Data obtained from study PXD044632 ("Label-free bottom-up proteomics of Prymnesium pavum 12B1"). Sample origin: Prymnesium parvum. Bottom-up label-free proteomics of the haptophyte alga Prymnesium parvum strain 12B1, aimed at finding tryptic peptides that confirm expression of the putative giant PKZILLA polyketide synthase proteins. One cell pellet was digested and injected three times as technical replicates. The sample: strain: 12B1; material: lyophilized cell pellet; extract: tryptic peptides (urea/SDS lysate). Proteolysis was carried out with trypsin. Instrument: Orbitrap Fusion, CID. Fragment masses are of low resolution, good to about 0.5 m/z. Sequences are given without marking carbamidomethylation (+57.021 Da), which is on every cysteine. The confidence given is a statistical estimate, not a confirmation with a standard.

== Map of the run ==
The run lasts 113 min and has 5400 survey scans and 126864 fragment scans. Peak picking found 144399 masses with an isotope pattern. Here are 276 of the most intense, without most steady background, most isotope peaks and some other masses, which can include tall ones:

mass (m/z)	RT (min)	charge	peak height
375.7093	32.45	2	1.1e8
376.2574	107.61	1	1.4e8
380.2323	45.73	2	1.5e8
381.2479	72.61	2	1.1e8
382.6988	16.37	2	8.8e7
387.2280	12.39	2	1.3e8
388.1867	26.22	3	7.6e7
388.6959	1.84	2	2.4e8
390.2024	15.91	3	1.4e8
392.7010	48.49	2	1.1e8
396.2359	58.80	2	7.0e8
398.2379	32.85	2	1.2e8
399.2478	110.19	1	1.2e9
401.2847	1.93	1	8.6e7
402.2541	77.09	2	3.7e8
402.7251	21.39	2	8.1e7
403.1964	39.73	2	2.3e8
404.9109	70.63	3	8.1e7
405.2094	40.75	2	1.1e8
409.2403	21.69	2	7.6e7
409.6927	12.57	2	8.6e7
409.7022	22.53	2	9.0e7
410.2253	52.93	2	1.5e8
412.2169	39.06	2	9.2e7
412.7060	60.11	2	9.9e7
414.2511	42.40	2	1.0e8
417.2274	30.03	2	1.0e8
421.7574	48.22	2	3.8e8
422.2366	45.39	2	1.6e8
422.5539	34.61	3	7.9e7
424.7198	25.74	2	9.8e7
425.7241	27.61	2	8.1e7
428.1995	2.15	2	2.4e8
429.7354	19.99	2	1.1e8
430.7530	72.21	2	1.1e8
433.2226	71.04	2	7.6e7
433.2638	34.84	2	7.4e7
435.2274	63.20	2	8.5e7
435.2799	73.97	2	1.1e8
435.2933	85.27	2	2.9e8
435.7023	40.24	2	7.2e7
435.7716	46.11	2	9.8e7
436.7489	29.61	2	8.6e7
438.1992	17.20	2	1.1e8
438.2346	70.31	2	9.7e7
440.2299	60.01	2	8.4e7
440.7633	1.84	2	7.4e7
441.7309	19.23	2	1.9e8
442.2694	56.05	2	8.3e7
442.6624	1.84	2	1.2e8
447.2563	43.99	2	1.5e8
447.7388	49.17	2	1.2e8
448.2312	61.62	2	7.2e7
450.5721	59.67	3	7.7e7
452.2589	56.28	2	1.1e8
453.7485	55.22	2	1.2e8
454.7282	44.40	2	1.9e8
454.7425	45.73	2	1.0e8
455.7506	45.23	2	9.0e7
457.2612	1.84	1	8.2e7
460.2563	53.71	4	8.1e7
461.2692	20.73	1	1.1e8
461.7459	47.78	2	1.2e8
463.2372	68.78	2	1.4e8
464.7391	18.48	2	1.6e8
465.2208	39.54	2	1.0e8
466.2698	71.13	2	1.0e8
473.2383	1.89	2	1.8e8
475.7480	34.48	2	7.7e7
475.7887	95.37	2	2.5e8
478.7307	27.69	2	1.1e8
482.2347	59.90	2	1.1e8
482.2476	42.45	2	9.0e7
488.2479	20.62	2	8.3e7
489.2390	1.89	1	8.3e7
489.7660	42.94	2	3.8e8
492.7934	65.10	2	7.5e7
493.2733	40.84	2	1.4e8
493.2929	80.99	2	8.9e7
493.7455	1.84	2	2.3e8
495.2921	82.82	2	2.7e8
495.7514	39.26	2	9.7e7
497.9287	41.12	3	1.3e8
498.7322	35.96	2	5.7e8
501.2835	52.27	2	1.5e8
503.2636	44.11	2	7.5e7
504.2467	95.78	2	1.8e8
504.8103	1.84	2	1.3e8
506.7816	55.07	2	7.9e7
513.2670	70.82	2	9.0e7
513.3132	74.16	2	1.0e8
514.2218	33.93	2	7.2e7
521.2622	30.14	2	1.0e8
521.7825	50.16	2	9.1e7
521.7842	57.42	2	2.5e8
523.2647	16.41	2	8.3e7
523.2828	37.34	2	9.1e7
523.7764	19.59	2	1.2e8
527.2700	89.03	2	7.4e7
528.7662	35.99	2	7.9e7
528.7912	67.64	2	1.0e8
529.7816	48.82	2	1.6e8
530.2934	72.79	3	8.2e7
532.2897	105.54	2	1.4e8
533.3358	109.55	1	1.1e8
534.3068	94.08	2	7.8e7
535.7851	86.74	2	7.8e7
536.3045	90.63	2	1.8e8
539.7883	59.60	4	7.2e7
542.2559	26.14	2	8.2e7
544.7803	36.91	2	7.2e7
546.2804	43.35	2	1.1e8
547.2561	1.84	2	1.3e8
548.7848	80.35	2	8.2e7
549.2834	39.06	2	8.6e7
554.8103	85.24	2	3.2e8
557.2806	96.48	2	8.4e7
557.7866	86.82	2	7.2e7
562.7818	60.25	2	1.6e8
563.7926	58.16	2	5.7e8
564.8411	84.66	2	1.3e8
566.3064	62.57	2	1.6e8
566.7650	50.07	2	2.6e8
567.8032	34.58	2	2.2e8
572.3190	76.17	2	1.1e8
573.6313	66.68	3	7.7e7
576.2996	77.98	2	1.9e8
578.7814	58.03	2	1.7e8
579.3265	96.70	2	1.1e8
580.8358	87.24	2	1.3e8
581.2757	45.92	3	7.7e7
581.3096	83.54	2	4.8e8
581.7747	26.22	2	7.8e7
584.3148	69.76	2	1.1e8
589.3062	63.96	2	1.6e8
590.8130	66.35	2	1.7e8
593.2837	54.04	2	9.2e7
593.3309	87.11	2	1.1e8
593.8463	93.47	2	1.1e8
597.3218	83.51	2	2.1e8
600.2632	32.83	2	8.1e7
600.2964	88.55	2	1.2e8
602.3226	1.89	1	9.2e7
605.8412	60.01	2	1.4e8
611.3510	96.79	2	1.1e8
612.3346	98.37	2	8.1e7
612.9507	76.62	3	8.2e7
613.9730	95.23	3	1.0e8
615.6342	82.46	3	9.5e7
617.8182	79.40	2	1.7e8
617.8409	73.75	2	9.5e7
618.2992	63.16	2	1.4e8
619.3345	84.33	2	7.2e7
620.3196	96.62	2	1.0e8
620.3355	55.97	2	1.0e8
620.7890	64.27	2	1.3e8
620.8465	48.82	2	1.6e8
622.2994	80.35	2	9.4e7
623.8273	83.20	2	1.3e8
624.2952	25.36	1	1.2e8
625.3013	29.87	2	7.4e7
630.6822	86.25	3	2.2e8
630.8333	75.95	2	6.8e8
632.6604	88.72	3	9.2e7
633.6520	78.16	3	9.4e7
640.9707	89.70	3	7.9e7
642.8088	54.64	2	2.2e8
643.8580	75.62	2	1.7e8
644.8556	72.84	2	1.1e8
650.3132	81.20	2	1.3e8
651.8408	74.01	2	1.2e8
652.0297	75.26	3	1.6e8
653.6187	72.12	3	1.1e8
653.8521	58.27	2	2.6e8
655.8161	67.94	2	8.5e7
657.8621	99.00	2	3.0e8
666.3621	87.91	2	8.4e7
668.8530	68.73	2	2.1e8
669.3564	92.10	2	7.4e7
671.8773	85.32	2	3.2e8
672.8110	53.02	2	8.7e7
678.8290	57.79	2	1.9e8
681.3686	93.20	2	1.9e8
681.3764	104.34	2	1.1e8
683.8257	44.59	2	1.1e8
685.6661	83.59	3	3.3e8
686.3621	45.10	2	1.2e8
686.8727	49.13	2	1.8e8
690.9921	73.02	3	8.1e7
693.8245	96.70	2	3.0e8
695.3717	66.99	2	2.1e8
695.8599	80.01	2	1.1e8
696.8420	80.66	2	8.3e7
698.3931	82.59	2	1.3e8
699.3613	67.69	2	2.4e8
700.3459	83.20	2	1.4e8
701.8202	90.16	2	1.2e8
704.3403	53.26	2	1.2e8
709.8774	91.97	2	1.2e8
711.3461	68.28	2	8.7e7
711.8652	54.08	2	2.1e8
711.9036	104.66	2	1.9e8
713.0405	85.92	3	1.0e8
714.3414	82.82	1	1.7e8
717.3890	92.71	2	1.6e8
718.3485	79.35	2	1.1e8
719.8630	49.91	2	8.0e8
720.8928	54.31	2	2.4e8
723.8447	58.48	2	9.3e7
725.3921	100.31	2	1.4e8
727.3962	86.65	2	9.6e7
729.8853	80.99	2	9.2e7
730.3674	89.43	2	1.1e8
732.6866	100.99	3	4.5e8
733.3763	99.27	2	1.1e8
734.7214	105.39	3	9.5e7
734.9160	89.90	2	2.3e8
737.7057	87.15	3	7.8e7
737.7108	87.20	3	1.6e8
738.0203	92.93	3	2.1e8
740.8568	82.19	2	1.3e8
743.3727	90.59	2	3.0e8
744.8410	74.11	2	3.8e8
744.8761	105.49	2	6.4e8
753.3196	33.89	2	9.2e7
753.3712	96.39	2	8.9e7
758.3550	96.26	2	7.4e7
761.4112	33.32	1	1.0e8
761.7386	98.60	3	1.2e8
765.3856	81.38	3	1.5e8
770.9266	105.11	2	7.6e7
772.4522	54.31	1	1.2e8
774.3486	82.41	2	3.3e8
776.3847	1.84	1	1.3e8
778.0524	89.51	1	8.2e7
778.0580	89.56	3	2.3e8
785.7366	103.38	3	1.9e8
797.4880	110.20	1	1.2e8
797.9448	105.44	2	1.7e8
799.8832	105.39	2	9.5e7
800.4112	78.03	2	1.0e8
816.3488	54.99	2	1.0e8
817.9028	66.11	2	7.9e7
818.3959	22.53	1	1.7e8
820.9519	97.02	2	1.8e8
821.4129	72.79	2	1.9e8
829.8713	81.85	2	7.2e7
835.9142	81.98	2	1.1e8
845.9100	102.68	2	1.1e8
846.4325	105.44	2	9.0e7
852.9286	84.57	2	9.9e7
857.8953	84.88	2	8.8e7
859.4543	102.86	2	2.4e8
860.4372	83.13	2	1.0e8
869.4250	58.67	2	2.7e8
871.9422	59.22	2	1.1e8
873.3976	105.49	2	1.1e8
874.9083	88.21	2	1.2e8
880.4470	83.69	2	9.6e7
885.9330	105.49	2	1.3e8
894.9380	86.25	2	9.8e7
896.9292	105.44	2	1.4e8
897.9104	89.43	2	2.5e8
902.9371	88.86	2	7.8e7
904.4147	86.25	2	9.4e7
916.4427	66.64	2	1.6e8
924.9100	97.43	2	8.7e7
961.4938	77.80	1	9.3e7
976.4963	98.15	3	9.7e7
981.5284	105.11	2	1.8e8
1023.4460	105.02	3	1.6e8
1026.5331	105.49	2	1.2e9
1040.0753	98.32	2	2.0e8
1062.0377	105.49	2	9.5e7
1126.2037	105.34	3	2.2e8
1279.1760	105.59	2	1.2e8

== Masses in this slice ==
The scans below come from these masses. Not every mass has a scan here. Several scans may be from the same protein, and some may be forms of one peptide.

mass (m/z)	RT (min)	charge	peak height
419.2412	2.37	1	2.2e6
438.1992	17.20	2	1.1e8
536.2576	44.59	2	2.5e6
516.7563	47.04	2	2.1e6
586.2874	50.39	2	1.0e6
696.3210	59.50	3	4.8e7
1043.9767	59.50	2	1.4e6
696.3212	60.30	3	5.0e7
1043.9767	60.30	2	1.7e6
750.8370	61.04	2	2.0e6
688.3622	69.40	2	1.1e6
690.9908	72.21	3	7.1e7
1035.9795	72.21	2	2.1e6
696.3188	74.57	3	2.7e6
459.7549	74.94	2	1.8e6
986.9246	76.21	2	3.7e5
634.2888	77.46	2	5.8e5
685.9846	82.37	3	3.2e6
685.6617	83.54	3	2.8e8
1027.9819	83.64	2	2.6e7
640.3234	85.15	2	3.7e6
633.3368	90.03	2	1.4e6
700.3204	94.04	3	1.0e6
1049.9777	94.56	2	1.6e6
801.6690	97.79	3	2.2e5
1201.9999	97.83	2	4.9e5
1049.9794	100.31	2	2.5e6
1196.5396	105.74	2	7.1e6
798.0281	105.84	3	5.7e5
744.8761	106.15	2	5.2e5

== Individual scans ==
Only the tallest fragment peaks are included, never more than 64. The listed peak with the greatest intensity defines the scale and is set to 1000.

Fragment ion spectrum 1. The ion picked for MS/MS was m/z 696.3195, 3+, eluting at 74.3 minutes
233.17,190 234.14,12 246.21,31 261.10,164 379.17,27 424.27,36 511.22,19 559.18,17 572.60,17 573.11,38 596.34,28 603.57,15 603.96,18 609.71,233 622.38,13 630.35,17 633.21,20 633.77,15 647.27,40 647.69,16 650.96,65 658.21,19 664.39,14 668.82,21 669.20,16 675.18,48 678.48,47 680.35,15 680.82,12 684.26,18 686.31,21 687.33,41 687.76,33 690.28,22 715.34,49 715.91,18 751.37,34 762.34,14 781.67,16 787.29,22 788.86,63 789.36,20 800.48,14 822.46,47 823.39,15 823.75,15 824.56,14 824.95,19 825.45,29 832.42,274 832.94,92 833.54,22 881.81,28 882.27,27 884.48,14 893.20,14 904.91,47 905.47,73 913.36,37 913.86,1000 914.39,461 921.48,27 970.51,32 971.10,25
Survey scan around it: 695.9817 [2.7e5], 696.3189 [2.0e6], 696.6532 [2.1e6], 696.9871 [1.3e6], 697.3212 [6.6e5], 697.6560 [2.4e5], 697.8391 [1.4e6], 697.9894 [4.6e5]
Peaks accounted for:
- y(2) +VK, 246.21
- y(7), 751.37
- y(8) +A, 822.46
- y(13) 2+, 650.96
- y(14) 2+ +E, 715.34
- y(15) 2+ +M[Oxidation], 788.86
- y(16) 2+ +S, 832.42
- y(17) 2+ +Y, 913.86
- y(17) 3+, 609.71
- y(18) 2+ +L, 970.51
- b(2) +FL, 261.10
- b(3) +Y, 424.27
- b(6) +SM[Oxidation]E, 787.29
- b(12) 2+, 668.82
- b(17) 2+, 921.48
- a(2), 233.17
- y(8) isotope, 823.39
Ranking:
#1 FLYSM[Oxidation]EGVNHAAAM[Oxidation]TGEVK | 0.99
Protein: Ribulose bisphosphate carboxylase large chain (rbcL, Q9GFX2)

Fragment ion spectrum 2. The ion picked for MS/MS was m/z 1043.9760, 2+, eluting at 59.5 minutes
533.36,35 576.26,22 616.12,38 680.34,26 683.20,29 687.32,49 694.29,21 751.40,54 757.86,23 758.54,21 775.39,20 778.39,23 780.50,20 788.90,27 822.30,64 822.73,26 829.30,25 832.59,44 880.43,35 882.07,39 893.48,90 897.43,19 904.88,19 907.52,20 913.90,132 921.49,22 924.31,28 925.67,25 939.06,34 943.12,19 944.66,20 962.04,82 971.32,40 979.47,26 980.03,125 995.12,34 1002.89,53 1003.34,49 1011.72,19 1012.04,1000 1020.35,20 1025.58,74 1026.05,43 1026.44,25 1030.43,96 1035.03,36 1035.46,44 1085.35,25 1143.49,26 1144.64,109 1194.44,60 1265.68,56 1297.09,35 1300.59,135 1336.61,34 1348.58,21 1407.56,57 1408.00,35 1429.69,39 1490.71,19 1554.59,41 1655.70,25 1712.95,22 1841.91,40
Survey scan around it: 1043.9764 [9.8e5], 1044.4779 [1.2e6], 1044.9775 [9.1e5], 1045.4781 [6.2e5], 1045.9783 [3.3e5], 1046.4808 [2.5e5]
Same neutral mass as scan 1, in a different charge state, but 15 min earlier. Shared peaks include scan 1's y(7), y(8), y(15) 2+, y(16) 2+ and y(17) 2+.
Peaks accounted for:
- y(5), 533.36
- y(6) +M[Oxidation], 680.34
- y(7) +A, 751.40
- y(8) +A, 822.30
- y(9) +A, 893.48
- y(10) +H, 1030.43
- y(11) +N, 1144.64
- y(13) +GV, 1300.59
- y(14) +E, 1429.69
- y(15) 2+ +M[Oxidation], 788.90
- y(16) 2+ +S, 832.59
- y(17) 2+ +Y, 913.90
- b(10), 1194.44
- b(11) +A, 1265.68
- b(12) +A, 1336.61
- b(13) +A, 1407.56
- b(14) +M[Oxidation], 1554.59
- b(15) +T, 1655.70
- b(17) +GE, 1841.91
- precursor-H2O 2+, 1035.03
Ranking:
#1 FLYSM[Oxidation]EGVNHAAAM[Oxidation]TGEVK | 0.99
Protein: Ribulose bisphosphate carboxylase large chain (rbcL, Q9GFX2)

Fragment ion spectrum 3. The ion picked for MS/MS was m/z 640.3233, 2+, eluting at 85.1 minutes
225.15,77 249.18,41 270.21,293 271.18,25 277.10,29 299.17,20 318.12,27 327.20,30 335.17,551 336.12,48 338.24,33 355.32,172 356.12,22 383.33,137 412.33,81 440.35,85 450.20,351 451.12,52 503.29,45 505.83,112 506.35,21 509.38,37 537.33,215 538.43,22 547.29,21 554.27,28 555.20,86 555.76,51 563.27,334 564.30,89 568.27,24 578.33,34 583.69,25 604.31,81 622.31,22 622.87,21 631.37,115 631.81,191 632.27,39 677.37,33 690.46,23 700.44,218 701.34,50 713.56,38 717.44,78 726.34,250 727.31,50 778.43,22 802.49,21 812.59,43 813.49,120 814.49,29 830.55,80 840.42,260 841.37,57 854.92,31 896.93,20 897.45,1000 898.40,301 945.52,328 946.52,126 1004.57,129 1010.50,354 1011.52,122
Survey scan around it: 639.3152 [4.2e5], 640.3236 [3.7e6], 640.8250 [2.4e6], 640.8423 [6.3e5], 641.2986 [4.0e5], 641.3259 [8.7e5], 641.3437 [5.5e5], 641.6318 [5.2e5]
Peaks accounted for:
- y(2) +CR, 335.17
- y(3) +D, 450.20
- y(4) +I, 563.27
- y(5) +Y, 726.34
- y(6) +N, 840.42
- y(7) +G, 897.45
- y(8) +L, 1010.50
- y(8) 2+, 505.83
- y(9) 2+ +V, 555.20
- b(3) +LGV, 270.21
- b(4) +L, 383.33
- b(5) +G, 440.35
- b(6) +N, 554.27
- b(7) +Y, 717.44
- b(8) +I, 830.55
- b(9) +D, 945.52
- y(2)-NH3, 318.12
- b(6)-NH3, 537.33
- b(7)-NH3, 700.44
- b(8)-H2O, 812.59
- b(8)-NH3, 813.49
- a(4), 355.32
- a(8), 802.49
- precursor-H2O 2+, 631.37
- y(3) isotope, 451.12
- b(6)-NH3 isotope, 538.43
- y(4) isotope, 564.30
- b(7)-NH3 isotope, 701.34
- y(5) isotope, 727.31
- b(8)-NH3 isotope, 814.49
- y(6) isotope, 841.37
- y(7) isotope, 898.40
- b(9) isotope, 946.52
- y(8) isotope, 1011.52
Ranking:
#1 LGVLGNYIDCR | 0.99
Protein: Uncharacterized protein (AB1Y20_008262, A0AB34K050)

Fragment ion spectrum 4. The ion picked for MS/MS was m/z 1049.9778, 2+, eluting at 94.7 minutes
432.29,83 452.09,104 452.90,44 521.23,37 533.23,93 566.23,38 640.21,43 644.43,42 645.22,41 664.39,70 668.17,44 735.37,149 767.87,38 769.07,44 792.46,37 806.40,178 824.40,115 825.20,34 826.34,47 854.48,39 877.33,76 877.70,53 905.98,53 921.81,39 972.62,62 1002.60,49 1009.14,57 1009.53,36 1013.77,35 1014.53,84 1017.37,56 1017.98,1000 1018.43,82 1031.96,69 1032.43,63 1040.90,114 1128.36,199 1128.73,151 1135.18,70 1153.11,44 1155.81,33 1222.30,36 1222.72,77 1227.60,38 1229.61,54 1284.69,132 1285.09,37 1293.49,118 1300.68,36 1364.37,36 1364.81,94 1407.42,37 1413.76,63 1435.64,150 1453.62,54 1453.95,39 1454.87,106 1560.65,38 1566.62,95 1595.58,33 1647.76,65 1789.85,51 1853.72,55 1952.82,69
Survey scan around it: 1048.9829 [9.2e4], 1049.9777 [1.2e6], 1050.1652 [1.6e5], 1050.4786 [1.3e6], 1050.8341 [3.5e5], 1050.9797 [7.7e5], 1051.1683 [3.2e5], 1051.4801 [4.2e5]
Relative to scan 2, this peptide measures about 12.00 Da heavier. Shared peaks include that scan's y(5). Moved by the same mass: that scan's b(14) to 1566.62, b(17) to 1853.72.
Peaks accounted for:
- y(4), 432.29
- y(5) +T, 533.23
- y(6) +M, 664.39
- y(7) +A, 735.37
- y(8) +A, 806.40
- y(9) +A, 877.33
- y(10) +H, 1014.53
- y(11) +N, 1128.36
- y(12) +V, 1227.60
- y(13) +G, 1284.69
- y(14) +E, 1413.76
- y(15) +M[Oxidation], 1560.65
- y(16) +S, 1647.76
- y(16) 2+, 824.40
- y(17) 2+ +Y, 905.98
- b(3) +[Formyl]-FLY, 452.09
- b(10), 1222.72
- b(11) +A, 1293.49
- b(12) +A, 1364.81
- b(13) +A, 1435.64
- b(14) +M, 1566.62
- b(17) +TGE, 1853.72
- b(18) +V, 1952.82
- b(4)-H2O, 521.23
- b(5)-H2O, 668.17
- b(7)-H2O, 854.48
- precursor-H2O 2+, 1040.90
Ranking:
#1 [Formyl]-FLYSM[Oxidation]EGVNHAAAMTGEVK | 0.80
Protein: Ribulose bisphosphate carboxylase large chain (rbcL, Q9GFX2), if the peptide is right

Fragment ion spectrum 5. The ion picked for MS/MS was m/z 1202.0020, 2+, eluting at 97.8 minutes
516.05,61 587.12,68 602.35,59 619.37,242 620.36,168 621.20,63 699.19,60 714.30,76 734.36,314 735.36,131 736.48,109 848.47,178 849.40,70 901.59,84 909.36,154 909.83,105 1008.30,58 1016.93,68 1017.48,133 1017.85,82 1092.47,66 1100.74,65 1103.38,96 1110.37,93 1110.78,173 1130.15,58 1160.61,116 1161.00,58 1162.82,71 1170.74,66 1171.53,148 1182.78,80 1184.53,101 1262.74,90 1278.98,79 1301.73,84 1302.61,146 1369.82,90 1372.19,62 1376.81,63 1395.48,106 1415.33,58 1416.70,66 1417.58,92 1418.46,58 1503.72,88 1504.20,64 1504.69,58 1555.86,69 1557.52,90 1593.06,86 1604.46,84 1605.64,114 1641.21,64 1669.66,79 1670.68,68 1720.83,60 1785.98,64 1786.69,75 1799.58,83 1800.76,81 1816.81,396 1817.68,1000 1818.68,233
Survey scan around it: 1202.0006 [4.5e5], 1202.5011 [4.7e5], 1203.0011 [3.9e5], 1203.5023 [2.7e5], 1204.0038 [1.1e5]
Peaks accounted for:
- y(5), 619.37
- y(6) +D, 734.36
- y(9) +CYI, 1170.74
- y(10) +M, 1301.73
- y(11) +D, 1416.70
- y(12) +S, 1503.72
- y(13) +T, 1604.46
- y(15) +PD, 1816.81
- y(15) 2+, 909.36
- y(17) 2+ +SE, 1016.93
- y(18) 2+ +W, 1110.37
- b(14), 1669.66
- y(5)-NH3, 602.35
- y(6) isotope, 735.36
- b(14) isotope, 1670.68
Ranking:
#1 LAWSEPDTSDMCYIDGQCVR | 0.99
Protein: Uncharacterized protein (AB1Y20_018509, A0AB34JRM8)

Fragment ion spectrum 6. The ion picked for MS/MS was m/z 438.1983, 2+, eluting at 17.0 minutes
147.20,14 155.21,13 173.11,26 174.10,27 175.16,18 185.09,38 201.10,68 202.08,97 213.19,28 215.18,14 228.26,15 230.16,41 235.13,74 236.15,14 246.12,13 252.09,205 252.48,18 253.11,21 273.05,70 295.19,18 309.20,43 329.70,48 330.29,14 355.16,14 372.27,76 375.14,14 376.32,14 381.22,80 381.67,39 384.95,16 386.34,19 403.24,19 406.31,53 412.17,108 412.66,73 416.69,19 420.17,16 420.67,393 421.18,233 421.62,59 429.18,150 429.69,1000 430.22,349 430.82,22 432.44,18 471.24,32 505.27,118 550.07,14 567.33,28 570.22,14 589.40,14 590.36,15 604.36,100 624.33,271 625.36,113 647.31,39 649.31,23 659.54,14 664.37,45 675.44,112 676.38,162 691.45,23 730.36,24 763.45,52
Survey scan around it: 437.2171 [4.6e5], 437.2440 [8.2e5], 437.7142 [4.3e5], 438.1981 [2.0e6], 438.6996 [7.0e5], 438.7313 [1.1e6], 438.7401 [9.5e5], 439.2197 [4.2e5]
Peaks accounted for:
- y(4), 567.33
- y(5) +G, 624.33
- y(6) 2+ +H, 381.22
- b(2) +NH, 252.09
- b(3) +G, 309.20
- b(2)-NH3, 235.13
- a(4), 412.17
- precursor-H2O 2+, 429.69
- y(5) isotope, 625.36
Ranking:
#1 NHGMNFR | 0.80
Protein: Ribulose bisphosphate carboxylase large chain (rbcL, Q9GFX2), if the peptide is right

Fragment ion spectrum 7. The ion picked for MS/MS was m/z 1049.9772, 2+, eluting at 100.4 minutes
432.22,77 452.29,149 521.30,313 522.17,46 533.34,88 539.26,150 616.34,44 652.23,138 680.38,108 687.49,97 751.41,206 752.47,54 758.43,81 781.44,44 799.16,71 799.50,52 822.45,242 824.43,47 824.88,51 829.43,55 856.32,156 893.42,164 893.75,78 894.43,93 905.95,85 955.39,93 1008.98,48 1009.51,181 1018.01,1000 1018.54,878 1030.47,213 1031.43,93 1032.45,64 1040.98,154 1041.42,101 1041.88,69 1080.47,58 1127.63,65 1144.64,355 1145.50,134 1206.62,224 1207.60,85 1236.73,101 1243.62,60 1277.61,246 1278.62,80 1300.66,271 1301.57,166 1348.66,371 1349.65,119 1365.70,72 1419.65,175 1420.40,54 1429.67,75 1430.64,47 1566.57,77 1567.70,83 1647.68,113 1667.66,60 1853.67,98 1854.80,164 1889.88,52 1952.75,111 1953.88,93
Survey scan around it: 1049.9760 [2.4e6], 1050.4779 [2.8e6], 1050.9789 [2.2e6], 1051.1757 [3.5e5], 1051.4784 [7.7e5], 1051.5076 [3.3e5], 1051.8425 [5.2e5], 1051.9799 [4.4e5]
Against scan 2, this peptide measures about 12.00 Da heavier. Shared peaks include scan 2's y(6), y(7), y(8), y(9), y(10), y(11), y(13) and y(14). Moved by the same mass: that scan's b(10) to 1206.62, b(11) to 1277.61, b(12) to 1348.66, b(13) to 1419.65, b(14) to 1566.57.
Peaks accounted for:
- y(4), 432.22
- y(5) +T, 533.34
- y(6) +M[Oxidation], 680.38
- y(7) +A, 751.41
- y(8) +A, 822.45
- y(9) +A, 893.42
- y(10) +H, 1030.47
- y(11) +N, 1144.64
- y(12) +V, 1243.62
- y(13) +G, 1300.66
- y(14) +E, 1429.67
- y(16) +SM, 1647.68
- y(16) 2+, 824.43
- y(17) 2+ +Y, 905.95
- b(3) +[Formyl]-FLY, 452.29
- b(4) +S, 539.26
- b(6) +ME, 799.50
- b(7) +G, 856.32
- b(8) +V, 955.39
- b(10) +NH, 1206.62
- b(11) +A, 1277.61
- b(12) +A, 1348.66
- b(13) +A, 1419.65
- b(14) +M[Oxidation], 1566.57
- b(15) +T, 1667.66
- b(17) +GE, 1853.67
- b(18) +V, 1952.75
- y(11)-NH3, 1127.63
- b(4)-H2O, 521.30
- b(5)-H2O, 652.23
- b(6)-H2O, 781.44
- precursor-H2O 2+, 1040.98
- b(4)-H2O isotope, 522.17
- y(7) isotope, 752.47
- y(10) isotope, 1031.43
- y(11) isotope, 1145.50
- b(10) isotope, 1207.60
- b(11) isotope, 1278.62
- y(13) isotope, 1301.57
- b(12) isotope, 1349.65
- y(14) isotope, 1430.64
- b(14) isotope, 1567.70
- b(18) isotope, 1953.88
Ranking:
#1 [Formyl]-FLYSMEGVNHAAAM[Oxidation]TGEVK | 0.90
Protein: Ribulose bisphosphate carboxylase large chain (rbcL, Q9GFX2)

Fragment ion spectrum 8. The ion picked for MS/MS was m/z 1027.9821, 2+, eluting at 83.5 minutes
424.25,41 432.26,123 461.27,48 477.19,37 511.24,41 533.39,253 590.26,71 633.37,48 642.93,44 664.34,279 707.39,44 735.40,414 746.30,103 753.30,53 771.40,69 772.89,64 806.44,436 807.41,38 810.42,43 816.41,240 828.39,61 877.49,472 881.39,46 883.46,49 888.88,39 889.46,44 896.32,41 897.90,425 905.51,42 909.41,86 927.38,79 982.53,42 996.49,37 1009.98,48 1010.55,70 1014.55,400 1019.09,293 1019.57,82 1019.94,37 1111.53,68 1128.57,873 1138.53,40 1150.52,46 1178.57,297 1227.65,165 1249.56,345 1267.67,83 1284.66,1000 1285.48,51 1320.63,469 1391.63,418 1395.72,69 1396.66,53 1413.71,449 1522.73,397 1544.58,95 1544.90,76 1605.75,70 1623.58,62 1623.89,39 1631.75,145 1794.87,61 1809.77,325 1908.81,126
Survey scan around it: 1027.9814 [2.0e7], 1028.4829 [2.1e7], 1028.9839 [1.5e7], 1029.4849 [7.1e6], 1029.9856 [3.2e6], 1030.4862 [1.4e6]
Compared with scan 1, the neutral mass is about 31.99 Da lighter. Recurring here: scan 1's b(3). Moved by the same mass, divided by the ion's charge: scan 1's b(17) 2+ to 905.51, y(15) 2+ to 772.89, y(16) 2+ to 816.41, y(17) 2+ to 897.90.
Peaks accounted for:
- y(4), 432.26
- y(5) +T, 533.39
- y(6) +M, 664.34
- y(7) +A, 735.40
- y(8) +A, 806.44
- y(9) +A, 877.49
- y(10) +H, 1014.55
- y(11) +N, 1128.57
- y(12) +V, 1227.65
- y(13) +G, 1284.66
- y(13) 2+, 642.93
- y(14) +E, 1413.71
- y(14) 2+, 707.39
- y(15) +M, 1544.58
- y(15) 2+, 772.89
- y(16) +S, 1631.75
- y(16) 2+, 816.41
- y(17) +Y, 1794.87
- y(17) 2+, 897.90
- b(3) +FLY, 424.25
- b(4) +S, 511.24
- b(6) +ME, 771.40
- b(7) +G, 828.39
- b(8) +V, 927.38
- b(10) +NH, 1178.57
- b(11) +A, 1249.56
- b(12) +A, 1320.63
- b(13) +A, 1391.63
- b(14) +M, 1522.73
- b(15) +T, 1623.89
- b(17) +GE, 1809.77
- b(17) 2+, 905.51
- b(18) +V, 1908.81
- y(10)-H2O, 996.49
- y(11)-NH3, 1111.53
- y(13)-NH3, 1267.67
- y(14)-H2O, 1395.72
- y(17)-H2O 2+, 888.88
- b(6)-H2O, 753.30
- b(7)-H2O, 810.42
- b(8)-H2O, 909.41
- b(15)-H2O, 1605.75
- a(10), 1150.52
- precursor-H2O 2+, 1019.09
- y(8) isotope, 807.41
- y(13) isotope, 1285.48
Ranking:
#1 FLYSMEGVNHAAAMTGEVK | 0.99
Protein: Ribulose bisphosphate carboxylase large chain (rbcL, Q9GFX2)

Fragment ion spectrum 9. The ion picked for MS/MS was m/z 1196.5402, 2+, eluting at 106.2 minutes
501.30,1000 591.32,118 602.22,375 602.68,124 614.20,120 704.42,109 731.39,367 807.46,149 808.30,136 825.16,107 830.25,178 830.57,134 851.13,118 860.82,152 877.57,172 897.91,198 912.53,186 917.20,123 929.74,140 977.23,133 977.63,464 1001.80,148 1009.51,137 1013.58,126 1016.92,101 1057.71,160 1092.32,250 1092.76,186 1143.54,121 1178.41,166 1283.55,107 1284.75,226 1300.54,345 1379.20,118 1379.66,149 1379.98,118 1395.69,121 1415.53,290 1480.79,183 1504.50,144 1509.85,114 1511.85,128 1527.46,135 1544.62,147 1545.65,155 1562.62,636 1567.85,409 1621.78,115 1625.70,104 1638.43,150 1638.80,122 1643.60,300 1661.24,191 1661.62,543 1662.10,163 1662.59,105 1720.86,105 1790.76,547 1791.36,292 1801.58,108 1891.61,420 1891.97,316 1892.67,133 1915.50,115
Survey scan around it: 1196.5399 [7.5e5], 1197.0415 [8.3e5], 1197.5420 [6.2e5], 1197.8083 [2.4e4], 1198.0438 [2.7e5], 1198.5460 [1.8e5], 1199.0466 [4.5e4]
Peaks accounted for:
- y(5), 501.30
- y(6) +T, 602.22
- y(7) +Q[Deamidated], 731.39
- y(8) +V, 830.25
- y(9) +F, 977.63
- y(10) +D, 1092.32
- y(13) +DTA, 1379.66
- y(14) +T, 1480.79
- y(15) +S, 1567.85
- y(16) +A, 1638.80
- y(17) +Y, 1801.58
- b(5), 591.32
- b(7) +YA, 825.16
- b(8) +S, 912.53
- b(9) +T, 1013.58
- b(12) +DTA, 1300.54
- b(13) +D, 1415.53
- b(14) +F, 1562.62
- b(15) +V, 1661.62
- b(16) +Q[Deamidated], 1790.76
- b(17) +T, 1891.61
- y(16)-NH3, 1621.78
- b(7)-H2O, 807.46
- b(12)-NH3, 1283.55
- b(14)-H2O, 1544.62
- b(14)-NH3, 1545.65
- b(15)-H2O, 1643.60
Ranking:
#1 DITFNYASTDTADFVQ[Deamidated]TPTANV | 0.99
Protein: Ribulose bisphosphate carboxylase large chain (rbcL, Q9GFX2)

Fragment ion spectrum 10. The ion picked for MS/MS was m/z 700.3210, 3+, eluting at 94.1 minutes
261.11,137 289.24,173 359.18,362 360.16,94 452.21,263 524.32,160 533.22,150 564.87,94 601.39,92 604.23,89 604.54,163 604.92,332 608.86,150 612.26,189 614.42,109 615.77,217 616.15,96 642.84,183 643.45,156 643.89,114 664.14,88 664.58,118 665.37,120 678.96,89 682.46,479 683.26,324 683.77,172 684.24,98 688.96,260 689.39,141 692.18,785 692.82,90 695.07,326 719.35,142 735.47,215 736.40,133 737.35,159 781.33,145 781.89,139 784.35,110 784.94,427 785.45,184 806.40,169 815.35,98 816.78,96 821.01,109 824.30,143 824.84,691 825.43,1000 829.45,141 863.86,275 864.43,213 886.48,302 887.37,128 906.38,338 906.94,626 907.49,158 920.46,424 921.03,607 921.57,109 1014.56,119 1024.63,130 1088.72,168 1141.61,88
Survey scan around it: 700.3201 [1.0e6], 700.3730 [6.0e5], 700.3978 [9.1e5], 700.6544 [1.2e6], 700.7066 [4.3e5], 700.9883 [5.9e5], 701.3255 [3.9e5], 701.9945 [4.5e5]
Same neutral mass as scan 7, in a different charge state, but 6 min earlier. A modification may sit on another residue here, which would move the fragments between the two sites. Shared peaks include that scan's b(3), y(5), y(16) 2+ and y(17) 2+.
Peaks accounted for:
- y(5), 533.22
- y(6) +M, 664.58
- y(7) +A, 735.47
- y(8) +A, 806.40
- y(10) +HA, 1014.56
- y(11) 2+ +N, 564.87
- y(12) 2+ +V, 614.42
- y(13) 2+ +G, 642.84
- y(15) 2+ +M[Oxidation]E, 781.33
- y(16) 2+ +S, 824.84
- y(17) 2+ +Y, 906.38
- y(17) 3+, 604.54
- b(2) +[Formyl]-FL, 289.24
- b(3) +Y, 452.21
- b(6) +SM[Oxidation]E, 815.35
- b(15)-H2O 2+, 825.43
- y(7) isotope, 736.40
Ranking:
#1 [Formyl]-FLYSM[Oxidation]EGVNHAAAMTGEVK | 0.80
Protein: Ribulose bisphosphate carboxylase large chain (rbcL, Q9GFX2), if the peptide is right

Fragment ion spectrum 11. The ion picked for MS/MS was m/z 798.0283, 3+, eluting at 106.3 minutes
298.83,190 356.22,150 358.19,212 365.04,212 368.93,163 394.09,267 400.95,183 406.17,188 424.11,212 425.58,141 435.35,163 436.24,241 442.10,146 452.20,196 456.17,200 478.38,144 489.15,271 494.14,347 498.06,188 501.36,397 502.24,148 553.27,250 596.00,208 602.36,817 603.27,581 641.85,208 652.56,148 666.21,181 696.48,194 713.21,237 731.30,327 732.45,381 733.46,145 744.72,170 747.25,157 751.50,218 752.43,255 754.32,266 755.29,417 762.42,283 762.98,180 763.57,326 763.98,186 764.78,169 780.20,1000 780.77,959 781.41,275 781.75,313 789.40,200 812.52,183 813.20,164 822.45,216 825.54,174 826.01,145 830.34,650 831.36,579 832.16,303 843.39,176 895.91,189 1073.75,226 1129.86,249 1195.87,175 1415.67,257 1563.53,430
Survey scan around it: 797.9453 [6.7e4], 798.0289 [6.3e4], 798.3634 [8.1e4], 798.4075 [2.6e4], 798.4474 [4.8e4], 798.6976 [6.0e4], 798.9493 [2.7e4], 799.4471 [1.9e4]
Same neutral mass as scan 9, in a different charge state and at about the same time. The peaks in common include scan 9's b(7), b(13), y(5), y(6), y(7) and y(8).
Peaks accounted for:
- y(5), 501.36
- y(6) +T, 602.36
- y(7) +Q[Deamidated], 731.30
- y(8) +V, 830.34
- b(6), 754.32
- b(7) +A, 825.54
- b(13), 1415.67
- b(16) 2+ +FVQ[Deamidated], 895.91
- y(8)-H2O, 812.52
- b(12)-H2O 2+, 641.85
- b(15)-H2O 2+, 822.45
- y(5) isotope, 502.24
Ranking:
#1 DITFNYASTDTADFVQ[Deamidated]TPTANV | 0.80
#2 DITFNYASTDTADFVQTPTAN[Deamidated]V | 0.05
Protein: Ribulose bisphosphate carboxylase large chain (rbcL, Q9GFX2)

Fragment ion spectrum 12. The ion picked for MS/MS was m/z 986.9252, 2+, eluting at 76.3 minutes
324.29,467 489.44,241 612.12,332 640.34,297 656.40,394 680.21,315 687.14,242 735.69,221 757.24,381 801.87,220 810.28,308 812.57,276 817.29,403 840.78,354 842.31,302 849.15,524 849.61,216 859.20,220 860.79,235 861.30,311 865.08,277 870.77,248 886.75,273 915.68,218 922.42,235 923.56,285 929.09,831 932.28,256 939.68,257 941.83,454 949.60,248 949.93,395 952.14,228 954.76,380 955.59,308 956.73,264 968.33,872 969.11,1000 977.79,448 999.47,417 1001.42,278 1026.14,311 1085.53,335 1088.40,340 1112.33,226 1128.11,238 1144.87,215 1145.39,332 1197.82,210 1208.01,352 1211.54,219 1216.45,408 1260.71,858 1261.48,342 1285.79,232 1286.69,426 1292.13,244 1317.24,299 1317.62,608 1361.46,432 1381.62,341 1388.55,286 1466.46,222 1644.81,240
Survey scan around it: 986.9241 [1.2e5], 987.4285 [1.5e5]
Peaks accounted for:
- y(6), 842.31
- y(9) +ATM, 1145.39
- y(10) +A, 1216.45
- y(11) +T, 1317.62
- y(12) +A, 1388.55
- b(6), 656.40
- b(7) +T, 757.24
- b(12), 1260.71
- y(16)-H2O 2+, 949.60
- precursor-H2O 2+, 977.79
Ranking:
#1 GHYLNATAATMEDMYER | 0.90
Protein: Ribulose bisphosphate carboxylase large chain (rbcL, Q9GFX2)

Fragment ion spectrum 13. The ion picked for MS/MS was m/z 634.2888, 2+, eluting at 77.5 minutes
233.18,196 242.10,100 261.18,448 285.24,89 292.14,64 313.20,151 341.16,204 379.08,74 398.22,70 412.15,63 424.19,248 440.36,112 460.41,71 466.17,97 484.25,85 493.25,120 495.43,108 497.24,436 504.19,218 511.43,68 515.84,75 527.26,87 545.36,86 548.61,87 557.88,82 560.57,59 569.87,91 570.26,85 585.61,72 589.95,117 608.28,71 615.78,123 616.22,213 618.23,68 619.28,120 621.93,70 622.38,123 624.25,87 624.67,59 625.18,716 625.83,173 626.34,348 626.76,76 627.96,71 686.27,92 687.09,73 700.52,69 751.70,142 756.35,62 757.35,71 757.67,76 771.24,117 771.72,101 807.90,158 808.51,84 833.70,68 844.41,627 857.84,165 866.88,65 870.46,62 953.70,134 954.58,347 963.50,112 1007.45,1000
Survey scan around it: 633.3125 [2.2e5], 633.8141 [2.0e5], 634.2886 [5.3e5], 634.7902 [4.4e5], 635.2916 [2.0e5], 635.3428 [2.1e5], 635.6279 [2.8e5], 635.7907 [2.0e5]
Relative to scan 8, the neutral mass is about 787.39 Da lighter. Recurring here: that scan's b(3) and b(6). Moved by the same mass: that scan's y(11) to 341.16 (y(3) here), y(12) to 440.36 (y(4) here), y(13) to 497.24 (y(5) here), y(14) to 626.34 (y(6) here), y(15) to 757.35 (y(7) here).
Peaks accounted for:
- y(3) +NHA, 341.16
- y(4) +V, 440.36
- y(5) +G, 497.24
- y(6) +E, 626.34
- y(7) +M, 757.35
- y(7) 2+, 379.08
- y(8) +S, 844.41
- y(9) +Y, 1007.45
- y(9) 2+, 504.19
- b(2) +FL, 261.18
- b(3) +Y, 424.19
- b(6) +SME, 771.24
- b(10) 2+, 589.95
- y(6)-H2O, 608.28
- b(4)-H2O, 493.25
- b(5)-H2O, 624.25
- a(2), 233.18
- precursor-H2O 2+, 625.18
Ranking:
#1 FLYSMEGVNHA | 0.99
Protein: Ribulose bisphosphate carboxylase large chain (rbcL, Q9GFX2)

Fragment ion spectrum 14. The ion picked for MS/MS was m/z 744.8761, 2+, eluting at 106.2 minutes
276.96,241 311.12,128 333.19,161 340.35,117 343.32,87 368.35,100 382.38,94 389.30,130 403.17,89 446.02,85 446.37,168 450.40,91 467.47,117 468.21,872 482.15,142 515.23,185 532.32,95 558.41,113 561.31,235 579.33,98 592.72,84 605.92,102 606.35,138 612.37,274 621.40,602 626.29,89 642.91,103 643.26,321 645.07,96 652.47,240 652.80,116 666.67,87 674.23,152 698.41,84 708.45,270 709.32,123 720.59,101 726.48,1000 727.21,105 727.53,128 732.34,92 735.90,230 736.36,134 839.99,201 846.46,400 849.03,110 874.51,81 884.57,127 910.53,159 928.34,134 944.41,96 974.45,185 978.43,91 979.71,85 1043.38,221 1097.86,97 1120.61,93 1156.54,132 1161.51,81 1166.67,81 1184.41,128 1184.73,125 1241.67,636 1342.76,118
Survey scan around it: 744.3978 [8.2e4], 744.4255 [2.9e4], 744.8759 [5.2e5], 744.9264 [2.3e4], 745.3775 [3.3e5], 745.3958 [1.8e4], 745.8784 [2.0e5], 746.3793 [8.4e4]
Peaks accounted for:
- y(2) +WK, 333.19
- y(3) +L, 446.37
- y(4) +D, 561.31
- y(5) +L, 674.23
- y(7) +TA, 846.46
- y(8) +Q, 974.45
- y(10) +PL, 1184.73
- y(11) +G, 1241.67
- y(11) 2+, 621.40
- b(5), 515.23
- b(6) +Q, 643.26
- b(9) +TAL, 928.34
- b(10) +D, 1043.38
- b(11) +L, 1156.54
- b(12) +W, 1342.76
- y(10)-H2O, 1166.67
- b(6)-NH3, 626.29
- b(9)-H2O, 910.53
- precursor-H2O 2+, 735.90
Ranking:
#1 SCGPLQTALDLWK | 0.99
Protein: Ribulose bisphosphate carboxylase large chain (rbcL, Q9GFX2)

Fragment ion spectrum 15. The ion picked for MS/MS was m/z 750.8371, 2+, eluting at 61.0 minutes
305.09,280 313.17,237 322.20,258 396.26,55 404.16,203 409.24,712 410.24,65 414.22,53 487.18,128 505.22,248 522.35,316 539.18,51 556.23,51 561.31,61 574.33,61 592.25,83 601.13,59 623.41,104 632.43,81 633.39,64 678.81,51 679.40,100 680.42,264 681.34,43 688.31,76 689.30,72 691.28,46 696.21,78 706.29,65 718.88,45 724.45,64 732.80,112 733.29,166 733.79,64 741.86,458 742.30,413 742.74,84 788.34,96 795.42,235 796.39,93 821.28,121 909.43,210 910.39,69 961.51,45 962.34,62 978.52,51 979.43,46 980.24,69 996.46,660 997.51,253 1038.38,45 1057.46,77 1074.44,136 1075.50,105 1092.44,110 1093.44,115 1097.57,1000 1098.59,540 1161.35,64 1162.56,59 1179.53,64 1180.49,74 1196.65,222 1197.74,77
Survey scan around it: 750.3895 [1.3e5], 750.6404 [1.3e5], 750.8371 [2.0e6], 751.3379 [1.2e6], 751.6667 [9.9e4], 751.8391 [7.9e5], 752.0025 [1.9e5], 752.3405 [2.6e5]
Peaks accounted for:
- y(2) +FR, 322.20
- y(3) +S, 409.24
- y(4) +L, 522.35
- y(5) +T, 623.41
- y(6) +G, 680.42
- y(7) +D, 795.42
- y(8) +N, 909.43
- y(9) +S, 996.46
- y(10) +T, 1097.57
- y(11) +V, 1196.65
- y(12) 2+ +C, 678.81
- b(3) +SGC, 305.09
- b(4) +V, 404.16
- b(5) +T, 505.22
- b(6) +S, 592.25
- b(7) +N, 706.29
- b(8) +D, 821.28
- b(11) +GTL, 1092.44
- y(9)-H2O, 978.52
- b(5)-H2O, 487.18
- b(6)-H2O, 574.33
- b(7)-H2O, 688.31
- b(10)-H2O, 961.51
- b(10)-NH3, 962.34
- b(11)-H2O, 1074.44
- precursor-H2O 2+, 741.86
- y(3) isotope, 410.24
- y(6) isotope, 681.34
- y(7) isotope, 796.39
- y(8) isotope, 910.39
- y(9) isotope, 997.51
- y(10) isotope, 1098.59
- y(11) isotope, 1197.74
Ranking:
#1 SGCVTSNDGTLSFR | 0.99
Protein: Uncharacterized protein (AB1Y20_008262, A0AB34K050)

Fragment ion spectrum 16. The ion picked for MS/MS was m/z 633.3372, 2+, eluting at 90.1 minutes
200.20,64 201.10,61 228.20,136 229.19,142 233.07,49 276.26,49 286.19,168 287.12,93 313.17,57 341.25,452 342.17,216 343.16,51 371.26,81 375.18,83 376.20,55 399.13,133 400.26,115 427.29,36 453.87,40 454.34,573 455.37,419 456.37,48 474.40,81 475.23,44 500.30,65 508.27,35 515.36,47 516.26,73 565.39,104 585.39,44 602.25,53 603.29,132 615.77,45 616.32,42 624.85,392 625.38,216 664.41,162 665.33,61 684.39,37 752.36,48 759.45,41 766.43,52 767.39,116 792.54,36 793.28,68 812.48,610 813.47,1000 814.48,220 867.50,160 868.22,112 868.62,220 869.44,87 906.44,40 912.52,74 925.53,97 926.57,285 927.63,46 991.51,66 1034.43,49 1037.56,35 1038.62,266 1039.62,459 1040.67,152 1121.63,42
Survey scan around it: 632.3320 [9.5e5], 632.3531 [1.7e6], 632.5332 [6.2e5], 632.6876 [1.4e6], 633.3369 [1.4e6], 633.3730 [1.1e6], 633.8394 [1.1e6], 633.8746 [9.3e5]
Peaks accounted for:
- y(2) +TR, 276.26
- y(3) +V, 375.18
- y(4) +V, 474.40
- y(6) +EY, 766.43
- y(7) +T, 867.50
- y(9) +GL, 1037.56
- b(2) +DL, 229.19
- b(3) +G, 286.19
- b(4) +L, 399.13
- b(5) +T, 500.30
- b(7) +EY, 792.54
- a(4), 371.26
Ranking:
#1 DLGLTEYVVTR | 0.85
Protein: Mitogen-activated protein kinase (AB1Y20_007228, A0AB34IWJ5)

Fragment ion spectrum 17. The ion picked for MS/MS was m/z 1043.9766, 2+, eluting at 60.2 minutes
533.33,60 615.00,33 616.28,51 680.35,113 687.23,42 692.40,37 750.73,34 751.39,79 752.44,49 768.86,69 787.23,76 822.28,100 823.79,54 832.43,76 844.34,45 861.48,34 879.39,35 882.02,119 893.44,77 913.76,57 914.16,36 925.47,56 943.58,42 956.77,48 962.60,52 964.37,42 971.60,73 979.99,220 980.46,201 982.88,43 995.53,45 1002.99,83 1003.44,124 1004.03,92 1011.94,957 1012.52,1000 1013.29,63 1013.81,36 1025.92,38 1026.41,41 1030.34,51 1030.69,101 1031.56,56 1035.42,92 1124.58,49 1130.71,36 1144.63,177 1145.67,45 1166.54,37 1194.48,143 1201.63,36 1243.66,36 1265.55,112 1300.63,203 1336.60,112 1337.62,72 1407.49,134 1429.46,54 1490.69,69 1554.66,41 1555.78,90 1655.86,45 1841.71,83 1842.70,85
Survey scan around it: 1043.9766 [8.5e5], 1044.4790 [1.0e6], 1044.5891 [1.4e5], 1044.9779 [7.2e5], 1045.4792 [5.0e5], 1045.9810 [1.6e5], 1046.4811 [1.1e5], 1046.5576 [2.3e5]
Same precursor as scan 2. The peaks in common include scan 2's y(6), y(7), y(8), y(9), y(10), y(11), y(13) and y(16) 2+.
Peaks accounted for:
- y(5), 533.33
- y(6) +M[Oxidation], 680.35
- y(7) +A, 751.39
- y(8) +A, 822.28
- y(9) +A, 893.44
- y(10) +H, 1030.34
- y(11) +N, 1144.63
- y(12) +V, 1243.66
- y(13) +G, 1300.63
- y(16) 2+ +SM[Oxidation]E, 832.43
- b(6), 787.23
- b(7) +G, 844.34
- b(10) +VNH, 1194.48
- b(11) +A, 1265.55
- b(12) +A, 1336.60
- b(13) +A, 1407.49
- b(14) +M[Oxidation], 1554.66
- b(15) +T, 1655.86
- b(17) +GE, 1841.71
- y(10)-H2O, 1012.52
- b(8)-H2O, 925.47
- a(10), 1166.54
- y(7) isotope, 752.44
- y(11) isotope, 1145.67
- b(12) isotope, 1337.62
- b(17) isotope, 1842.70
Ranking:
#1 FLYSM[Oxidation]EGVNHAAAM[Oxidation]TGEVK | 0.99
Protein: Ribulose bisphosphate carboxylase large chain (rbcL, Q9GFX2)

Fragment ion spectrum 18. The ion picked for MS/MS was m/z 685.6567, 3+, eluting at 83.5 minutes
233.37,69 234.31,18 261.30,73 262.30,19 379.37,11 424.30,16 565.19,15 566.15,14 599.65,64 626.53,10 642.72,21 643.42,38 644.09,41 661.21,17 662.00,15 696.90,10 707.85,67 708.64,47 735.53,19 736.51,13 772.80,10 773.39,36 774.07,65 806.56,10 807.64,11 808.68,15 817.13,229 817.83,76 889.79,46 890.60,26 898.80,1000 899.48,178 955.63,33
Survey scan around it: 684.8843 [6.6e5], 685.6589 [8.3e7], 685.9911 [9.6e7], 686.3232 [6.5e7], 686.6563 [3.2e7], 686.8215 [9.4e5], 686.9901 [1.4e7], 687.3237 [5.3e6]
Peaks accounted for:
- b(2) +FL, 261.30
- a(2), 233.37
- a(8), 899.48
Ranking:
#1 FLYSMEGVNHAAAMTGEVK | 0.90
Protein: Ribulose bisphosphate carboxylase large chain (rbcL, Q9GFX2)

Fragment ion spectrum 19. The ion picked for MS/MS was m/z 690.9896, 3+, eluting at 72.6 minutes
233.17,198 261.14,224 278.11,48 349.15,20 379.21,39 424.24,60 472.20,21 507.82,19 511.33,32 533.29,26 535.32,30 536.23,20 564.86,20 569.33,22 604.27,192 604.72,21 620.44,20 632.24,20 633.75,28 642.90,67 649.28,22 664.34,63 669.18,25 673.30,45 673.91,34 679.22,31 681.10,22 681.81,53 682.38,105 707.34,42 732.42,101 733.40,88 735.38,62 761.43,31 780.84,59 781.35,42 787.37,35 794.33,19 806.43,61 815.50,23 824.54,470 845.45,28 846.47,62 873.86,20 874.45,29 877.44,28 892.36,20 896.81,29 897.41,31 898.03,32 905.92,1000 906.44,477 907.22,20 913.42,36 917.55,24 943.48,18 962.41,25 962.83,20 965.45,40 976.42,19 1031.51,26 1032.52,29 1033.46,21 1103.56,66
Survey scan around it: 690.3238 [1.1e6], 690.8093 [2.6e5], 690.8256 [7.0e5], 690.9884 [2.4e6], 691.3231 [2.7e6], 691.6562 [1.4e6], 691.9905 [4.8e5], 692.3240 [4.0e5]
Relative to scan 1, this peptide measures about 15.99 Da lighter. The peaks in common include scan 1's b(2), b(3) and b(6). Moved by the same mass, divided by the ion's charge: that scan's b(17) 2+ to 913.42, y(7) to 735.38, y(8) to 806.43, y(13) 2+ to 642.90, y(14) 2+ to 707.34.
Peaks accounted for:
- y(5), 533.29
- y(6) +M, 664.34
- y(7) +A, 735.38
- y(8) +A, 806.43
- y(9) +A, 877.44
- y(13) 2+, 642.90
- y(14) 2+ +E, 707.34
- y(15) 2+ +M[Oxidation], 780.84
- y(16) 2+ +S, 824.54
- y(17) 2+ +Y, 905.92
- y(17) 3+, 604.27
- y(18) 2+ +L, 962.41
- b(2) +FL, 261.14
- b(3) +Y, 424.24
- b(4) +S, 511.33
- b(6) +M[Oxidation]E, 787.37
- b(8) +GV, 943.48
- b(17) 2+, 913.42
- a(2), 233.17
Ranking:
#1 FLYSM[Oxidation]EGVNHAAAMTGEVK | 0.99
Protein: Ribulose bisphosphate carboxylase large chain (rbcL, Q9GFX2)

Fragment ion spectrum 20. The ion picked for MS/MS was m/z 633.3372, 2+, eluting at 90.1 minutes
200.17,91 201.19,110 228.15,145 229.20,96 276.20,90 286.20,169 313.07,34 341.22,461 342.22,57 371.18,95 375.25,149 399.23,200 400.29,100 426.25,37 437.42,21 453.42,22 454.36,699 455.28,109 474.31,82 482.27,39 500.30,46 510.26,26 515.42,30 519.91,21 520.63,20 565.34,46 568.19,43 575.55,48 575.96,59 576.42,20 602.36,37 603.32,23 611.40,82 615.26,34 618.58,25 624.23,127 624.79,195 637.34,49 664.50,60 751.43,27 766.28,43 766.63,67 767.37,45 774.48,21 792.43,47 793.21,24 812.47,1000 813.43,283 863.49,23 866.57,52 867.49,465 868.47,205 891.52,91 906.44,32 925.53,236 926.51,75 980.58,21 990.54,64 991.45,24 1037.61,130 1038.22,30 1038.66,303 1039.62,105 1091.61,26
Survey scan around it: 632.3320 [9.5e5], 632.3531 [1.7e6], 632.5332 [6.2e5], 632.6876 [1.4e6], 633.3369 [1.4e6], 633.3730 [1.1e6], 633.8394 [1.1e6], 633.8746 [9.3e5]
The same precursor as scan 16 and at about the same time. The peaks in common include that scan's b(4), b(5), b(7), y(2), y(3), y(4), y(7) and y(9).
Peaks accounted for:
- y(2) +TR, 276.20
- y(3) +V, 375.25
- y(4) +V, 474.31
- y(5) +Y, 637.34
- y(7) +TE, 867.49
- y(8) +L, 980.58
- y(9) +G, 1037.61
- y(10) 2+ +L, 575.96
- b(2) +DL, 229.20
- b(3) +G, 286.20
- b(4) +L, 399.23
- b(5) +T, 500.30
- b(7) +EY, 792.43
- b(8) +V, 891.52
- b(9) +V, 990.54
- b(10) +T, 1091.61
- b(5)-H2O, 482.27
- b(6)-H2O, 611.40
- b(7)-H2O, 774.48
- a(2), 201.19
- a(4), 371.18
- a(8), 863.49
- precursor-H2O 2+, 624.23
- y(7) isotope, 868.47
- b(9) isotope, 991.45
Ranking:
#1 DLGLTEYVVTR | 0.99
Protein: Mitogen-activated protein kinase (AB1Y20_007228, A0AB34IWJ5)

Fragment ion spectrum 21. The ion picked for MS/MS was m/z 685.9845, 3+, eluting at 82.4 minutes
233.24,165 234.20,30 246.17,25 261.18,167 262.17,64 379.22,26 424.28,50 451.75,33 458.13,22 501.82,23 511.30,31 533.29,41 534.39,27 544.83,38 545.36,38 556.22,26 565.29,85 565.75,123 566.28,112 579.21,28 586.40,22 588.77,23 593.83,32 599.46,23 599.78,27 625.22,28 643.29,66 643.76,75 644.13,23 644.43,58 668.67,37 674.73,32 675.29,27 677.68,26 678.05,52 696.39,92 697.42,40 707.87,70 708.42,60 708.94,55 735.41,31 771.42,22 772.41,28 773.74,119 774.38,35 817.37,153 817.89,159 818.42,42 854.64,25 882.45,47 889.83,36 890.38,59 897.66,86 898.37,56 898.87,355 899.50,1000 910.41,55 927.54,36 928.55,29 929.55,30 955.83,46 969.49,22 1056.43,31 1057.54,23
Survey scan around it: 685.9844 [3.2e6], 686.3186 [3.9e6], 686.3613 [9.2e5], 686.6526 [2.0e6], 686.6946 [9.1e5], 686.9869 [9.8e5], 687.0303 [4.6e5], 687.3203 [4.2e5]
Compared with scan 8, the neutral mass is about 0.98 Da heavier. The peaks in common include that scan's b(3), b(4), b(6), b(8), y(5), y(7), y(13) 2+ and y(14) 2+.
Peaks accounted for:
- y(2) +VK, 246.17
- y(5) +TGE, 533.29
- y(7) +AM, 735.41
- y(11) 2+, 565.75
- y(13) 2+ +GV, 643.29
- y(14) 2+ +E, 707.87
- y(15) 2+ +M, 773.74
- y(16) 2+ +S, 817.37
- y(17) 2+ +Y, 898.87
- b(2) +FL, 261.18
- b(3) +Y, 424.28
- b(4) +S, 511.30
- b(6) +ME, 771.42
- b(8) +GV, 927.54
- a(2), 233.24
- a(8), 899.50
Ranking:
#1 FLYSMEGVN[Deamidated]HAAAMTGEVK | 0.85
Protein: Ribulose bisphosphate carboxylase large chain (rbcL, Q9GFX2)

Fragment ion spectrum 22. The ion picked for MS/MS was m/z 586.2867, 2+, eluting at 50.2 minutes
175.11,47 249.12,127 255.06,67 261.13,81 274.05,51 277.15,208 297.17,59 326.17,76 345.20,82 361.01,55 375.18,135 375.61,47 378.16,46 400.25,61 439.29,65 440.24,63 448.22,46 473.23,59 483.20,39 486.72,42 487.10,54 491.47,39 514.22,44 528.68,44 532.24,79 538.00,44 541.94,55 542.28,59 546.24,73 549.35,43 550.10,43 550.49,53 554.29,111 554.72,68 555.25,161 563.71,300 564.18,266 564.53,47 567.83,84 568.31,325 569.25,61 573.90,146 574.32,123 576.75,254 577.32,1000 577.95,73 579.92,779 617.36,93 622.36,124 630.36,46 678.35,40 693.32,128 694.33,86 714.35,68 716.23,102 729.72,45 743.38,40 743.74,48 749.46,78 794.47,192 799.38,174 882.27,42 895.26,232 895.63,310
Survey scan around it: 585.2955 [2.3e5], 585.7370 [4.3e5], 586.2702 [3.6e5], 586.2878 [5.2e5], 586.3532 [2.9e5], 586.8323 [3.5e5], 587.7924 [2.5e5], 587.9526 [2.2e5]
Peaks accounted for:
- y(1) +R, 175.11
- y(3) +AV, 345.20
- y(5) +NY, 622.36
- y(6) +A, 693.32
- y(7) +T, 794.47
- y(8) +T, 895.63
- y(8) 2+, 448.22
- b(2) +FE, 277.15
- b(3) +T, 378.16
- b(5)-H2O, 532.24
- a(2), 249.12
- a(7), 799.38
- precursor-H2O 2+, 577.32
Ranking:
#1 FETTANYAVR | 0.99
Protein: Mitogen-activated protein kinase (AB1Y20_007228, A0AB34IWJ5)

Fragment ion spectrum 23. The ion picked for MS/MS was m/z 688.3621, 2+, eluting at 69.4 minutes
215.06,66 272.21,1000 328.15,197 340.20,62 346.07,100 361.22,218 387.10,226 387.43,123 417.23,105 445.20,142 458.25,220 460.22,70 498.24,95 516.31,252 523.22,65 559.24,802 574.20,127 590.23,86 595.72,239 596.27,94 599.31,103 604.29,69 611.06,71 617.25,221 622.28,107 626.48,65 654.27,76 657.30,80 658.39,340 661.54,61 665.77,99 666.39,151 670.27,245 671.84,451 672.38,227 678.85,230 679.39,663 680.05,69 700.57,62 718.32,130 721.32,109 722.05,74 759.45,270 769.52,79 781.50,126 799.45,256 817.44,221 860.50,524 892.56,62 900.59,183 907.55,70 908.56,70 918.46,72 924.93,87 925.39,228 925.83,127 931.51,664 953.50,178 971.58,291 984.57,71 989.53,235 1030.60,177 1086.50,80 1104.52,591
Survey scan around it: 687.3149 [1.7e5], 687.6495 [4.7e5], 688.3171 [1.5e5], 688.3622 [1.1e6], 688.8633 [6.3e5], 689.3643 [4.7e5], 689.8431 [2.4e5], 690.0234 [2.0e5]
Peaks accounted for:
- y(2) +PR, 272.21
- y(3) +D, 387.10
- y(4) +A, 458.25
- y(5) +T, 559.24
- y(6) +V, 658.39
- y(7) +T, 759.45
- y(8) +T, 860.50
- y(9) +A, 931.51
- y(10) +V, 1030.60
- b(3) +MTL, 346.07
- b(4) +V, 445.20
- b(5) +A, 516.31
- b(6) +T, 617.25
- b(7) +T, 718.32
- b(8) +V, 817.44
- b(9) +T, 918.46
- b(10) +A, 989.53
- b(11) +D, 1104.52
- b(2)-H2O, 215.06
- b(3)-H2O, 328.15
- b(5)-H2O, 498.24
- b(6)-H2O, 599.31
- b(8)-H2O, 799.45
- b(9)-H2O, 900.59
- b(10)-H2O, 971.58
- b(11)-H2O, 1086.50
- a(4), 417.23
- precursor-H2O 2+, 679.39
Ranking:
#1 MTLVATTVTADPR | 0.99
Protein: Proteasomal ubiquitin receptor ADRM1 (AB1Y20_018243, A0AB34JPD5)

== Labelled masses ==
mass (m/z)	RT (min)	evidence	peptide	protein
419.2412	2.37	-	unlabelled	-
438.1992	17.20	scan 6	NHGMNFR (uncertain)	rbcL, if the peptide is right
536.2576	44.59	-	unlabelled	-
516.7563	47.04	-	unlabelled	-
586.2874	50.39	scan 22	FETTANYAVR	Mitogen-activated protein kinase (A0AB34IWJ5)
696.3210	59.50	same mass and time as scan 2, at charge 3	FLYSM[Oxidation]EGVNHAAAM[Oxidation]TGEVK	rbcL
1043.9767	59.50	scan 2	FLYSM[Oxidation]EGVNHAAAM[Oxidation]TGEVK	rbcL
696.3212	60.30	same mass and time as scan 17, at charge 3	FLYSM[Oxidation]EGVNHAAAM[Oxidation]TGEVK	rbcL
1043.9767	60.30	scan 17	FLYSM[Oxidation]EGVNHAAAM[Oxidation]TGEVK	rbcL
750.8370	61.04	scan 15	SGCVTSNDGTLSFR	Uncharacterized protein (A0AB34K050)
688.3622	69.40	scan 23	MTLVATTVTADPR	Proteasomal ubiquitin receptor ADRM1 (A0AB34JPD5)
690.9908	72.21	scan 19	FLYSM[Oxidation]EGVNHAAAMTGEVK	rbcL
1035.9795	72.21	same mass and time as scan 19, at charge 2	FLYSM[Oxidation]EGVNHAAAMTGEVK	rbcL
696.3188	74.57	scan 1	FLYSM[Oxidation]EGVNHAAAM[Oxidation]TGEVK	rbcL
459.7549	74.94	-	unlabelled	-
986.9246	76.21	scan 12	GHYLNATAATMEDMYER	rbcL
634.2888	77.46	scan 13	FLYSMEGVNHA	rbcL
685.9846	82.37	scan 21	FLYSMEGVN[Deamidated]HAAAMTGEVK	rbcL
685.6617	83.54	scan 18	FLYSMEGVNHAAAMTGEVK	rbcL
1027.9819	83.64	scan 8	FLYSMEGVNHAAAMTGEVK	rbcL
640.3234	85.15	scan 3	LGVLGNYIDCR	Uncharacterized protein (A0AB34K050)
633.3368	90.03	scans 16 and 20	DLGLTEYVVTR	Mitogen-activated protein kinase (A0AB34IWJ5)
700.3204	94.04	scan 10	[Formyl]-FLYSM[Oxidation]EGVNHAAAMTGEVK (uncertain)	rbcL, if the peptide is right
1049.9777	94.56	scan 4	[Formyl]-FLYSM[Oxidation]EGVNHAAAMTGEVK (uncertain)	rbcL, if the peptide is right
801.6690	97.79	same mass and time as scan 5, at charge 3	LAWSEPDTSDMCYIDGQCVR	Uncharacterized protein (A0AB34JRM8)
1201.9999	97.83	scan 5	LAWSEPDTSDMCYIDGQCVR	Uncharacterized protein (A0AB34JRM8)
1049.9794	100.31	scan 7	[Formyl]-FLYSMEGVNHAAAM[Oxidation]TGEVK	rbcL
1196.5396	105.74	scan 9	DITFNYASTDTADFVQ[Deamidated]TPTANV	rbcL
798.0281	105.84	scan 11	DITFNYASTDTADFVQ[Deamidated]TPTANV (site uncertain)	rbcL
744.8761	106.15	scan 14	SCGPLQTALDLWK	rbcL

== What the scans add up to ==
- Scans 1, 2, 7, 8, 9, 11, 12, 13, 14, 17, 18, 19 and 21: 5 peptides of Ribulose bisphosphate carboxylase large chain (rbcL, Q9GFX2). These scans cover residues 193-228 and 425-459 of its 459 residues. Scans 4, 6 and 10 may belong here too.
- Scans 3 and 15: 2 peptides of Uncharacterized protein (AB1Y20_008262, A0AB34K050). These scans cover residues 209-219 and 551-564 of its 1174 residues.
- Scans 16, 20 and 22: 2 peptides of Mitogen-activated protein kinase (AB1Y20_007228, A0AB34IWJ5). These scans cover residues 33-42 and 199-209 of its 381 residues.